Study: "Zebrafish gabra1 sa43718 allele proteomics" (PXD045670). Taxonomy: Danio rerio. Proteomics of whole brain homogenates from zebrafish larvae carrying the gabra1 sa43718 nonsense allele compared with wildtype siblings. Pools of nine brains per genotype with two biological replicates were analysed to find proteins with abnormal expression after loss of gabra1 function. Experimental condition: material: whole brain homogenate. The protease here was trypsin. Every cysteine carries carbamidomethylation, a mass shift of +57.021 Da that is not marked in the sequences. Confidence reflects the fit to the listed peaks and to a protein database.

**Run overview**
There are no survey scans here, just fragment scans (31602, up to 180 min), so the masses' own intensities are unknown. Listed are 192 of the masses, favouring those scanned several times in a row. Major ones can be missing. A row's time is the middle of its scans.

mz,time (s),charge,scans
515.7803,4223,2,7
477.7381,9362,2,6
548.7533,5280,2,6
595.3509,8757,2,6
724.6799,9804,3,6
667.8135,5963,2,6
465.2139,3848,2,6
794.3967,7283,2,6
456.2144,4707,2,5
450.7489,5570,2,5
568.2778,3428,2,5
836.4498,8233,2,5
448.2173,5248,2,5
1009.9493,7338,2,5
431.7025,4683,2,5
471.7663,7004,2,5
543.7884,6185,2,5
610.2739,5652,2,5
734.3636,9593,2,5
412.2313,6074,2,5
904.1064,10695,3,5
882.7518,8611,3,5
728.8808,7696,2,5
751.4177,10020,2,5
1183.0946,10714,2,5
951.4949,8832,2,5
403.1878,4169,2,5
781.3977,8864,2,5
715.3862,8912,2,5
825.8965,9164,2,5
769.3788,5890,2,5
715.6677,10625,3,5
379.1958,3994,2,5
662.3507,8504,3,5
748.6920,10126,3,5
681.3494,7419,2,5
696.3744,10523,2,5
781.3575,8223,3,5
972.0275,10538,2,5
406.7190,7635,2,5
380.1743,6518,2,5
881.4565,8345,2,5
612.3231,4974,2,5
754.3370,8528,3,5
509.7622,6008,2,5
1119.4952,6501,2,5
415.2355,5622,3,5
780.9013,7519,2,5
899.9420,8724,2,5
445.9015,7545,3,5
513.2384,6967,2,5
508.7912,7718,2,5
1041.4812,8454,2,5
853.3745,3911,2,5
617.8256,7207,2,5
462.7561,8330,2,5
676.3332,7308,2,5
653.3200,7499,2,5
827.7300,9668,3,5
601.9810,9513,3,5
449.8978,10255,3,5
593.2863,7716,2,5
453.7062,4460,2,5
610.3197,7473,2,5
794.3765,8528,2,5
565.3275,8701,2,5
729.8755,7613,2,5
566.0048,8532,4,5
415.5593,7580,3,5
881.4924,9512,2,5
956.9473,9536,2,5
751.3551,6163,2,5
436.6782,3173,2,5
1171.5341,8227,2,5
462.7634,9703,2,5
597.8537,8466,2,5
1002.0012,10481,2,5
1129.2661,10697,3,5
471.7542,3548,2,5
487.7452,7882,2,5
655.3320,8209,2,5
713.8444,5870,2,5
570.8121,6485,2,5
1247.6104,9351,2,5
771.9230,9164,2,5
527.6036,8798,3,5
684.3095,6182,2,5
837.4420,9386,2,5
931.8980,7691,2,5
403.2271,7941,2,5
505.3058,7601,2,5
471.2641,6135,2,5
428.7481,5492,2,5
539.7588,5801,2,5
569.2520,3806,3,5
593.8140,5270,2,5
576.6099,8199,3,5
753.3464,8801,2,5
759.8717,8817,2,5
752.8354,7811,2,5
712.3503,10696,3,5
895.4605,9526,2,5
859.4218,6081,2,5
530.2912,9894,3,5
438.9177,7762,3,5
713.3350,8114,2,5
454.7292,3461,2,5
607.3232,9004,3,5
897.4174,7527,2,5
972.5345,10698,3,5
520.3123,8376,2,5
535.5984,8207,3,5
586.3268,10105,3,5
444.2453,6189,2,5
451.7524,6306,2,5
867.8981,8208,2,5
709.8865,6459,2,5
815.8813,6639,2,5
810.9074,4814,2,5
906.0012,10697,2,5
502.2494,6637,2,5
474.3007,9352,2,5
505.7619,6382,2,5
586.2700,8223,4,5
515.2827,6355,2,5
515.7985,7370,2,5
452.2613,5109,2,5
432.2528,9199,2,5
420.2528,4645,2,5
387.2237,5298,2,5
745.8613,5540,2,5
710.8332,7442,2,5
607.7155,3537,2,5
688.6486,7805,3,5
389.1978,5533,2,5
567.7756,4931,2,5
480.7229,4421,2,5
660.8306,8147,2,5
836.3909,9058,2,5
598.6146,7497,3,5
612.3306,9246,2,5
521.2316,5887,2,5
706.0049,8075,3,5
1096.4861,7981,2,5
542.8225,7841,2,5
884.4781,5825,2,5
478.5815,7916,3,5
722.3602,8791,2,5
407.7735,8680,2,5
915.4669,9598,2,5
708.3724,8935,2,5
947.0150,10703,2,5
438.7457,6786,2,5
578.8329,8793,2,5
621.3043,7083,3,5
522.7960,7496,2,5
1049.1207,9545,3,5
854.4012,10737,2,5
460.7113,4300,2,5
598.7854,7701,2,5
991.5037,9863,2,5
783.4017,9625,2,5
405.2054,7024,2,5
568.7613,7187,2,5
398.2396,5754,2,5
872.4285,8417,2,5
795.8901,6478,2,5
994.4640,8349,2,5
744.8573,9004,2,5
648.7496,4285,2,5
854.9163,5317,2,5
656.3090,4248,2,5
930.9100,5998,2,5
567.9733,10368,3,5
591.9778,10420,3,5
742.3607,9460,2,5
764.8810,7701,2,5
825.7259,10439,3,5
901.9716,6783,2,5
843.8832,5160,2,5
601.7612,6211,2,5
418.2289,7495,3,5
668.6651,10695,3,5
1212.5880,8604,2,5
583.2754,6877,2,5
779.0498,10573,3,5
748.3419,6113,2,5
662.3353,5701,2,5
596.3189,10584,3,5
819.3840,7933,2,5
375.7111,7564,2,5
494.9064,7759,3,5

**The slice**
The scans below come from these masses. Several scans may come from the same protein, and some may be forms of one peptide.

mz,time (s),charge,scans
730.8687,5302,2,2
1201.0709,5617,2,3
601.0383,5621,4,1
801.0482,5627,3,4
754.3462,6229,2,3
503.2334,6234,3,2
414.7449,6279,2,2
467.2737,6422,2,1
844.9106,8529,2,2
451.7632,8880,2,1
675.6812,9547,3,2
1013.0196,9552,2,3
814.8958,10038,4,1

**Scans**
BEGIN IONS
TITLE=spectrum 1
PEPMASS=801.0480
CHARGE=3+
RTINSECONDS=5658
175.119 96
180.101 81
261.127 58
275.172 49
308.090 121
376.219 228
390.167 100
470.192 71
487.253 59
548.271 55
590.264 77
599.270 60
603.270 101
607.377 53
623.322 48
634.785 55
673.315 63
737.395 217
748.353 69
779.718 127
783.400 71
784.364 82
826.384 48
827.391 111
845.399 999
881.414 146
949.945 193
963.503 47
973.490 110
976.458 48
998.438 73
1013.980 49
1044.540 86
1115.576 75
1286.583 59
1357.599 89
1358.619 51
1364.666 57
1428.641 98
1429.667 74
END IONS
Call: LM(ox)ELHGEGGSTSAAAKPAEGDTGAK, almost certain, 99%
Fragment assignments:
845.399 y9
376.219 y4
949.945 y21^2
881.414 y20^2
779.718 prec-CH4SO^3
827.391 b17^2
973.490 y10
390.167 b3
1428.641 b15
1357.599 b14
1044.540 y11
180.101 y4-NH3^2
1115.576 y12
470.192 int(PAEGD)
748.353 y8
599.270 b12-H2O^2
1286.583 b13
487.253 y10^2
261.127 b2
634.785 b13-H2O^2
548.271 y6
275.172 y3
826.384 b7

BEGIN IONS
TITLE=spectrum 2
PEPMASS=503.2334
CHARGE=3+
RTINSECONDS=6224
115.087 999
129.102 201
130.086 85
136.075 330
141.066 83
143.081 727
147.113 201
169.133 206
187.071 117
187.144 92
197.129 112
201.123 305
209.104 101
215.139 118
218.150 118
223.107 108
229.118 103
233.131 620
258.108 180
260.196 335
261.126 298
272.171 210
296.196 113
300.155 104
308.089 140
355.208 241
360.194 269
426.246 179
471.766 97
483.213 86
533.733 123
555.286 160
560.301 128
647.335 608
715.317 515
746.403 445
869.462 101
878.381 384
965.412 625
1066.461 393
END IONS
Call: AAADLTSYCEAHAK, almost certain, 99%
Fragment assignments:
115.087 a2
143.081 b2
965.412 y8
715.317 y6
1066.461 y9
878.381 y7
136.075 immonium Y
201.123 y2-NH3
355.208 y3
129.102 y1-H2O
147.113 y1
258.108 int(AAD)
426.246 y4
555.286 y5
533.733 y9^2
218.150 y2
215.139 int(LT)
187.071 int(AD)
197.129 int(LT-H2O)
300.155 int(ADL)
229.118 int(DL)
209.104 int(AH)
187.144 int(LT-CO)
483.213 y8^2
130.086 y1-NH3
Apparently also in the isolation window: M(ox)LVSGAGDIK, charge 2, m/z 503.77; its peaks: y2 260.196, b2 261.126, b3 360.194, y6 560.301, y7 647.335, y8 746.403

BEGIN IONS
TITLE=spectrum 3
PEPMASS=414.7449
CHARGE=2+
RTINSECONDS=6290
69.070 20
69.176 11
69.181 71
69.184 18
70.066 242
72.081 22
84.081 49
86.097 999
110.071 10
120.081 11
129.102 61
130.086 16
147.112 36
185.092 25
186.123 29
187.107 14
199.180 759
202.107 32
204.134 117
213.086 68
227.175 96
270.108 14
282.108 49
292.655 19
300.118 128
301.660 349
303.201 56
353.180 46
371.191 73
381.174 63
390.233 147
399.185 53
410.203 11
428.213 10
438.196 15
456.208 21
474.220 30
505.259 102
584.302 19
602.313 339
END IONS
Call: LIPDSVGK, almost certain, 99%
Fragment assignments:
86.097 immonium L/I
199.180 a2
301.660 y6^2
602.313 y6
70.066 immonium P
390.233 y4
300.118 int(PDS)
204.134 y2
505.259 y5
227.175 b2
213.086 int(PD)
129.102 y1-H2O
303.201 y3
399.185 int(PDSV)
84.081 immonium K-NH3
282.108 int(PDS-H2O)
147.112 y1
186.123 y2-H2O
185.092 int(PD-CO)
72.081 immonium V
456.208 int(PDSVG)
584.302 y6-H2O
292.655 y6-H2O^2
130.086 y1-NH3
187.107 y2-NH3

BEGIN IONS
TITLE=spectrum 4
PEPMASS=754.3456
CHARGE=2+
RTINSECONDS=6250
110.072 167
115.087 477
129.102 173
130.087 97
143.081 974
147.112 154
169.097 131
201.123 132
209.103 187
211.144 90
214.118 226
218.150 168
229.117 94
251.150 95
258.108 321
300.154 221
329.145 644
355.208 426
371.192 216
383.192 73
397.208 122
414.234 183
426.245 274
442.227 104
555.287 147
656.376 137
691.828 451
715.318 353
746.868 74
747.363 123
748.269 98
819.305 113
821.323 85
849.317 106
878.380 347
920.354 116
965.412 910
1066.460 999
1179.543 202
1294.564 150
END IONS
The same neutral mass as scan 2, at another charge and at about the same time. Shared peaks include scan 2's y2, y3, y4, y5, y6, y7, y8 and y9.
Call: AAADLTSYCEAHAK, almost certain, 99%
Fragment assignments:
1066.460 y9
143.081 b2
965.412 y8
329.145 b4
115.087 a2
355.208 y3
715.318 y6
878.380 y7
258.108 int(AAD)
426.245 y4
214.118 b3
300.154 int(ADL)
371.192 int(AADL)
1179.543 y10
209.103 int(AH)
414.234 a5
129.102 y1-H2O
218.150 y2
110.072 immonium H
147.112 y1
1294.564 y11
555.287 y5
201.123 y2-NH3
442.227 b5
130.087 y1-NH3
229.117 int(DL)

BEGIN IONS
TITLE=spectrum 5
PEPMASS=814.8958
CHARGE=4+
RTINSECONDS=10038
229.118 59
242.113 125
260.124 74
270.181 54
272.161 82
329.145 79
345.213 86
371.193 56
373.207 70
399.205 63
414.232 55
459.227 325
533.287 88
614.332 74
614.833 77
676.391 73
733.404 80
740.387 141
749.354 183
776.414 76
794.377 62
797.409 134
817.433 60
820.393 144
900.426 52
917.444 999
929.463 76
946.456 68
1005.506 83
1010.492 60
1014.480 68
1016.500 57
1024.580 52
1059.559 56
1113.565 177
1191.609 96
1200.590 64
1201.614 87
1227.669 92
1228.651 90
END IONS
Call: AAADLTSYCEAHAKEDPLLSPVPASENPFR, highly likely, 90%
Fragment assignments:
917.444 y8
459.227 y8^2
749.354 y6
1113.565 y10
820.393 y7
533.287 y4
329.145 b4
1200.590 y11
229.118 int(DL)
371.193 int(AADL)
900.426 y8-NH3

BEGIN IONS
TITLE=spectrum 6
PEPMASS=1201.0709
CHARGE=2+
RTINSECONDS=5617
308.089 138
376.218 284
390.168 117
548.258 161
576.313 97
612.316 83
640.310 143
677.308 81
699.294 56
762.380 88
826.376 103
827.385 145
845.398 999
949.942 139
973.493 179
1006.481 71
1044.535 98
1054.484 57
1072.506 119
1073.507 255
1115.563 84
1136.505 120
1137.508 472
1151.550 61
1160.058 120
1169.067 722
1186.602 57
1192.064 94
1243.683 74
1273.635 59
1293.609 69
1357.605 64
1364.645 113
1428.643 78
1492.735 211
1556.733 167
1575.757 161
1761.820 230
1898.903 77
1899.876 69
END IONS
The same neutral mass as scan 1, at another charge. Shared peaks include scan 1's b14, b15, y4, y9, y10, y11, y12 and y21^2.
Call: LM(ox)ELHGEGGSTSAAAKPAEGDTGAK, almost certain, 99%
Fragment assignments:
845.398 y9
1169.067 prec-CH4SO^2
376.218 y4
1761.820 y20
1492.735 b16-CH4SO
973.493 y10
1556.733 b16
1575.757 y18
640.310 b5
949.942 y21^2
390.168 b3
1364.645 b15-CH4SO
826.376 b7
1044.535 y11
576.313 b5-CH4SO
1192.064 prec-H2O^2
762.380 b7-CH4SO
1115.563 y12
612.316 a5
677.308 y7
1428.643 b15
1006.481 y22^2
1293.609 b14-CH4SO
1357.605 b14
1273.635 y14
1186.602 y13

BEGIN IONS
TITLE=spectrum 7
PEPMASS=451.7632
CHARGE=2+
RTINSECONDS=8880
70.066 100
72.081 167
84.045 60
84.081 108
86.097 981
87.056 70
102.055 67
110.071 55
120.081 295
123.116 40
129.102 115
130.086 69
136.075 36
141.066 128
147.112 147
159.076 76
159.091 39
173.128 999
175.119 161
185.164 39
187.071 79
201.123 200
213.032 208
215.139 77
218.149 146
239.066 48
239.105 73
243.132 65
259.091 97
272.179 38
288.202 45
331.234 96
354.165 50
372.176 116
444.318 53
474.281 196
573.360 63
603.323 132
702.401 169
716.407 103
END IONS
Call: SLELELAK, almost certain, 99%
Fragment assignments:
173.128 a2
86.097 immonium L/I
201.123 b2
702.401 y6
147.112 y1
218.149 y2
372.176 int(ELE)
129.102 y1-H2O
84.081 immonium K-NH3
331.234 y3
215.139 int(LE-CO)
130.086 y1-NH3
102.055 immonium E
243.132 int(LE)
573.360 y5
84.045 immonium E-H2O
354.165 int(ELE-H2O)

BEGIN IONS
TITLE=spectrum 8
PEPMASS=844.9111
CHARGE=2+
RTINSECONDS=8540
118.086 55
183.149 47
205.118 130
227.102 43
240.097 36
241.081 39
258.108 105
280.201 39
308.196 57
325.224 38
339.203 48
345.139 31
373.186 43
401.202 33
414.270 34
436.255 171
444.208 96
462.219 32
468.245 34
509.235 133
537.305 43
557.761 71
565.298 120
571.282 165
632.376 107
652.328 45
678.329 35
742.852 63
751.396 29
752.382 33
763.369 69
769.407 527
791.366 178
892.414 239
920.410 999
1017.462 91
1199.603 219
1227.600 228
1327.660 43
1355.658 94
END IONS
Call: VERADGYEPPIQESV, almost certain, 99%
Fragment assignments:
920.410 b8
769.407 y7
892.414 a8
1227.600 b11
1199.603 a11
791.366 b7
436.255 int(PPIQ)
571.282 b5
509.235 b9^2
205.118 y2
565.298 int(PPIQE)
258.108 int(QE)
444.208 y4-H2O
1355.658 b12
1017.462 b9
557.761 b10^2
763.369 a7
742.852 b13^2
308.196 int(PPI)
118.086 y1
339.203 int(PIQ)
652.328 int(PPIQES)
227.102 int(EP)
1327.660 a12
240.097 int(QE-H2O)
678.329 b12^2
468.245 int(PIQE)
752.382 y7-NH3
462.219 y4
345.139 int(QES)
751.396 y7-H2O

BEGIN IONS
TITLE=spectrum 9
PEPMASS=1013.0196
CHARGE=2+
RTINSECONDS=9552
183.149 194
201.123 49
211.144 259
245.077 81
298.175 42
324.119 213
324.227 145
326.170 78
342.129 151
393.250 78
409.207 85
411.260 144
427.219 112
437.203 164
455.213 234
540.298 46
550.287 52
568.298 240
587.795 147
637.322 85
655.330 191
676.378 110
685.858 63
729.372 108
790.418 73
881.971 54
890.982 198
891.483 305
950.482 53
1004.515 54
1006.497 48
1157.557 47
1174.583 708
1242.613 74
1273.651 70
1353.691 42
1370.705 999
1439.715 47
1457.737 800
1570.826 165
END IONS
Call: EDPLLSPVPASENPFREK, almost certain, 99%
Fragment assignments:
1370.705 y12
1457.737 y13
1174.583 y10
891.483 y16^2 iso1
211.144 int(PL)
568.298 b5
455.213 b4
324.119 b3-H2O
890.982 y16^2
183.149 int(PL-CO)
655.330 b6
1570.826 y14
437.203 b4-H2O
342.129 b3
587.795 y10^2
324.227 int(PLL)
411.260 int(PLLS)
427.219 a4
676.378 y5
729.372 y13^2
245.077 b2
326.170 int(DPL)
790.418 y6
1273.651 y11
685.858 y12^2
881.971 y16-H2O^2
550.287 b5-H2O
201.123 int(LS)
1006.497 y8
1439.715 y13-H2O
1157.557 y10-NH3
540.298 a5
298.175 int(LSP)

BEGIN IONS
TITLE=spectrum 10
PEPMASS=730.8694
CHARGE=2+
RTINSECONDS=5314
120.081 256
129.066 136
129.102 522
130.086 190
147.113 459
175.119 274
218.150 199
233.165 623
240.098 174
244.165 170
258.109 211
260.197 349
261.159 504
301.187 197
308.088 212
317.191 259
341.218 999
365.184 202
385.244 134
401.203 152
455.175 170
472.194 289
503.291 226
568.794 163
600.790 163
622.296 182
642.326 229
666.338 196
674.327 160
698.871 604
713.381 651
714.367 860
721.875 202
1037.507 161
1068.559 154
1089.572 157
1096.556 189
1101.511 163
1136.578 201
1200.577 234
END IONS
Call: IFVNDDRHVM(ox)AK, almost certain, 99%
Fragment assignments:
233.165 a2
698.871 prec-CH4SO^2
129.102 y1-H2O
261.159 b2
147.113 y1
120.081 immonium F
1200.577 y10
642.326 y11-CH4SO^2
365.184 y3
1136.578 y10-CH4SO
218.150 y2
301.187 y3-CH4SO
130.086 y1-NH3
1096.556 b9
622.296 b10^2
1101.511 y9
600.790 y10^2
568.794 y10-CH4SO^2
1037.507 y9-CH4SO
674.327 y11^2
1068.559 a9

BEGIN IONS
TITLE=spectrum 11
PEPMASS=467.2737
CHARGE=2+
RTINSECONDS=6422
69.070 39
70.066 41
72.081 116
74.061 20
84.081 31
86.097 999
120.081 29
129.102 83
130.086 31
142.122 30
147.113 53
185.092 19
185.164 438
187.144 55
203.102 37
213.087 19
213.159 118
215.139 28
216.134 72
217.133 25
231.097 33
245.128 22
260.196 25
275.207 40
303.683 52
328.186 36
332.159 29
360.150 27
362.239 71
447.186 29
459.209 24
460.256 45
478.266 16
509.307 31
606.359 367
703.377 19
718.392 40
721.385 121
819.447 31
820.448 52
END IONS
Call: IVDPFSKK, almost certain, 99%
Fragment assignments:
86.097 immonium L/I
185.164 a2
606.359 y5
721.385 y6
213.159 b2
72.081 immonium V
129.102 y1-H2O
216.134 int(SK)
362.239 y3
147.113 y1
303.683 y5^2
820.448 y7
460.256 int(PFSK)
70.066 immonium P
275.207 y2
328.186 b3
130.086 y1-NH3
84.081 immonium K-NH3
509.307 y4
332.159 int(PFS)
120.081 immonium F
447.186 int(DPFS)
217.133 int(PF-CO)
245.128 int(PF)
703.377 y6-H2O
185.092 int(DP-CO)
213.087 int(DP)

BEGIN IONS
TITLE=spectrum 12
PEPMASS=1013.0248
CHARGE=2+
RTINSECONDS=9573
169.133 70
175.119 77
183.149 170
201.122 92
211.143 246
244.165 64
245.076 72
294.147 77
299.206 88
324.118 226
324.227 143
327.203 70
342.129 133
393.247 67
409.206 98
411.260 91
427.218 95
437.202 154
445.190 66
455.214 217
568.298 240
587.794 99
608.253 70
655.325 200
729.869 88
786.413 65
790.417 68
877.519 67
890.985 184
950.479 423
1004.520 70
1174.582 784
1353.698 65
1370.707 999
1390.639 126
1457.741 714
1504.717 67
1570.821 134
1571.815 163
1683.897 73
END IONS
The same precursor as scan 9 and at about the same time. The peaks in common include scan 9's b6, y6, y10, y10^2, y12, y13, y14 and y16^2.
Call: EDPLLSPVPASENPFREK, highly likely, 90%
Fragment assignments:
1370.707 y12
1174.582 y10
1457.741 y13
211.143 int(PL)
568.298 b5
324.118 b3-H2O
455.214 b4
655.325 b6
890.985 y16^2
183.149 int(PL-CO)
1571.815 y14 iso1
437.202 b4-H2O
324.227 int(PLL)
1570.821 y14
342.129 b3
587.794 y10^2
427.218 a4
201.122 int(LS)
411.260 int(PLLS)
1683.897 y15
245.076 b2
790.417 y6
1353.698 y12-NH3

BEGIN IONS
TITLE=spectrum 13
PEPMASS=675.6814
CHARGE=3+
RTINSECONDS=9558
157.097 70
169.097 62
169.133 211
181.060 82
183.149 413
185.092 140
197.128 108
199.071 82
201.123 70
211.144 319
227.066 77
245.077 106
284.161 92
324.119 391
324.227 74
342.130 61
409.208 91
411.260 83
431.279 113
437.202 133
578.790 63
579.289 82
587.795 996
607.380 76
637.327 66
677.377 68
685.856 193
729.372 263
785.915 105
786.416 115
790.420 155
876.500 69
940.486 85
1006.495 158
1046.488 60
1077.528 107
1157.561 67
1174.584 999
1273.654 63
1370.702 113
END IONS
Same neutral mass as scan 9, at another charge and at about the same time. Shared peaks include that scan's y6, y8, y10, y10^2, y11, y12, y12^2 and y13^2.
Call: EDPLLSPVPASENPFREK, almost certain, 99%
Fragment assignments:
1174.584 y10
587.795 y10^2
183.149 int(PL-CO)
324.119 b3-H2O
211.144 int(PL)
729.372 y13^2
169.133 int(PV-CO)
685.856 y12^2
1006.495 y8
790.420 y6
185.092 int(SP)
437.202 b4-H2O
786.416 y14^2 iso1
1370.702 y12
197.128 int(PV)
1077.528 y9
245.077 b2
785.915 y14^2
284.161 int(SPV)
411.260 int(PLLS)
579.289 y10-H2O^2 iso1
227.066 b2-H2O
607.380 int(PLLSPV)
324.227 int(PLL)
201.123 int(LS)
157.097 int(SP-CO)
1157.561 y10-NH3
637.327 y11^2
1273.654 y11
578.790 y10-H2O^2
169.097 int(PA)
342.130 b3

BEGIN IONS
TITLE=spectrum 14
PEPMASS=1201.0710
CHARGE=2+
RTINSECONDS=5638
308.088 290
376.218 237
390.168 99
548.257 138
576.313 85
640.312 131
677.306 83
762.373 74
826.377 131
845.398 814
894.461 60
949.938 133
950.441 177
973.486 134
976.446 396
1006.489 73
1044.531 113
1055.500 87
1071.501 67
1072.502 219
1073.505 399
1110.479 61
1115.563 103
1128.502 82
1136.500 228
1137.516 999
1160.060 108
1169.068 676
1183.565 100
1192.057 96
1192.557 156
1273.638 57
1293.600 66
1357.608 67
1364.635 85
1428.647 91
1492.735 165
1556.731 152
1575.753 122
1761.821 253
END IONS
The same precursor as scan 6 and at about the same time. Shared peaks include scan 6's y10, y11, y12, y14, y18, y20, y21^2 and y22^2.
Call: LM(ox)ELHGEGGSTSAAAKPAEGDTGAK, almost certain, 99%
Fragment assignments:
845.398 y9
1169.068 prec-CH4SO^2
1761.821 y20
376.218 y4
950.441 y21^2 iso1
1492.735 b16-CH4SO
1192.557 prec-NH3^2
1556.731 b16
548.257 y6
973.486 y10
949.938 y21^2
640.312 b5
826.377 b7
1575.753 y18
1044.531 y11
1115.563 y12
390.168 b3
1192.057 prec-H2O^2
1428.647 b15
576.313 b5-CH4SO
1364.635 b15-CH4SO
677.306 y7
1128.502 b11
762.373 b7-CH4SO
1006.489 y22^2
1357.608 b14
1293.600 b14-CH4SO
1110.479 b11-H2O
1273.638 y14

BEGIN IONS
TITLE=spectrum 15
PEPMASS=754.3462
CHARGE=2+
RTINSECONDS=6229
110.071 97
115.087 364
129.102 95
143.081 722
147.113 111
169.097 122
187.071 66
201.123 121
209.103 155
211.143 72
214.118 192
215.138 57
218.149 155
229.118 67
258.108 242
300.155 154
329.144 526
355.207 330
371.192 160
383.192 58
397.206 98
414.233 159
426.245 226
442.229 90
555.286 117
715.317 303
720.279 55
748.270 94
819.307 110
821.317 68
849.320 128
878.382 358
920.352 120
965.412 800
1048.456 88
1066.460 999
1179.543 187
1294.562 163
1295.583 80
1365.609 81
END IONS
Same neutral mass as scan 2, at another charge and at about the same time. Shared peaks include that scan's y2, y3, y4, y5, y6, y7, y8 and y9.
Call: AAADLTSYCEAHAK, almost certain, 99%
Fragment assignments:
1066.460 y9
965.412 y8
143.081 b2
329.144 b4
115.087 a2
878.382 y7
355.207 y3
715.317 y6
258.108 int(AAD)
426.245 y4
214.118 b3
1179.543 y10
1294.562 y11
371.192 int(AADL)
414.233 a5
218.149 y2
209.103 int(AH)
300.155 int(ADL)
201.123 y2-NH3
555.286 y5
147.113 y1
110.071 immonium H
129.102 y1-H2O
442.229 b5
1048.456 y9-H2O
1365.609 y12
229.118 int(DL)
187.071 int(AD)
215.138 int(LT)

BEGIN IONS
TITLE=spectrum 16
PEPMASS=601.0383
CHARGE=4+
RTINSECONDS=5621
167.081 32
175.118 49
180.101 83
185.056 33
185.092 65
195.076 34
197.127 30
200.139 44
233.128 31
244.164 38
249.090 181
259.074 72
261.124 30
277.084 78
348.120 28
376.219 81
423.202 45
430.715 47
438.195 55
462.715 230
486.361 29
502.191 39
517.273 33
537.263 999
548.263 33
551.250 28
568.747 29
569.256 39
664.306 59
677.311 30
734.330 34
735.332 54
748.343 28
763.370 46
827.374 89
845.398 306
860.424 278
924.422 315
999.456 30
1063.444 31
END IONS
Same neutral mass as scan 1, at another charge. Shared peaks include that scan's b2, y4, y6, y8 and y9.
Call: LM(ox)ELHGEGGSTSAAAKPAEGDTGAK, highly likely, 90%
Fragment assignments:
845.398 y9
827.374 y9-H2O
180.101 y4-NH3^2
376.219 y4
423.202 y9^2
200.139 y2-H2O
548.263 y6
233.128 a2
261.124 b2
677.311 y7
197.127 b2-CH4SO
748.343 y8

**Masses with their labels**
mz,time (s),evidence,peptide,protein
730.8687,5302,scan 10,IFVNDDRHVM(ox)AK,ilf3
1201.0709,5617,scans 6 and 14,LM(ox)ELHGEGGSTSAAAKPAEGDTGAK,rps3a
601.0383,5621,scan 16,LM(ox)ELHGEGGSTSAAAKPAEGDTGAK,rps3a
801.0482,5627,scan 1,LM(ox)ELHGEGGSTSAAAKPAEGDTGAK,rps3a
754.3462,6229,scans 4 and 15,AAADLTSYCEAHAK,gng2
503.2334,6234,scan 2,AAADLTSYCEAHAK,gng2
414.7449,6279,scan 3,LIPDSVGK,rps3a
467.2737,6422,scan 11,IVDPFSKK,rps3a
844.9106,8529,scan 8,VERADGYEPPIQESV,rps3a
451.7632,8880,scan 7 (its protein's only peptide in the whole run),SLELELAK,gramd1bb (rests on one peptide)
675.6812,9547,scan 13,EDPLLSPVPASENPFREK,gng2
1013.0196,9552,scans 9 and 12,EDPLLSPVPASENPFREK,gng2
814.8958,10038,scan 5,AAADLTSYCEAHAKEDPLLSPVPASENPFR,gng2

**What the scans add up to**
- Scans 1, 3, 6, 8, 11, 14 and 16: 4 peptides of Small ribosomal subunit protein eS1 (rps3a, Q6PBY1). These scans cover residues 21-28, 188-195 and 228-267 of its 267 residues.
- Scans 2, 4, 5, 9, 12, 13 and 15: 3 peptides of Guanine nucleotide-binding protein G(I)/G(S)/G(O) subunit gamma-2 isoform X1 (gng2, A0AC58H0Z9). These scans cover residues 33-64 of its 71 residues.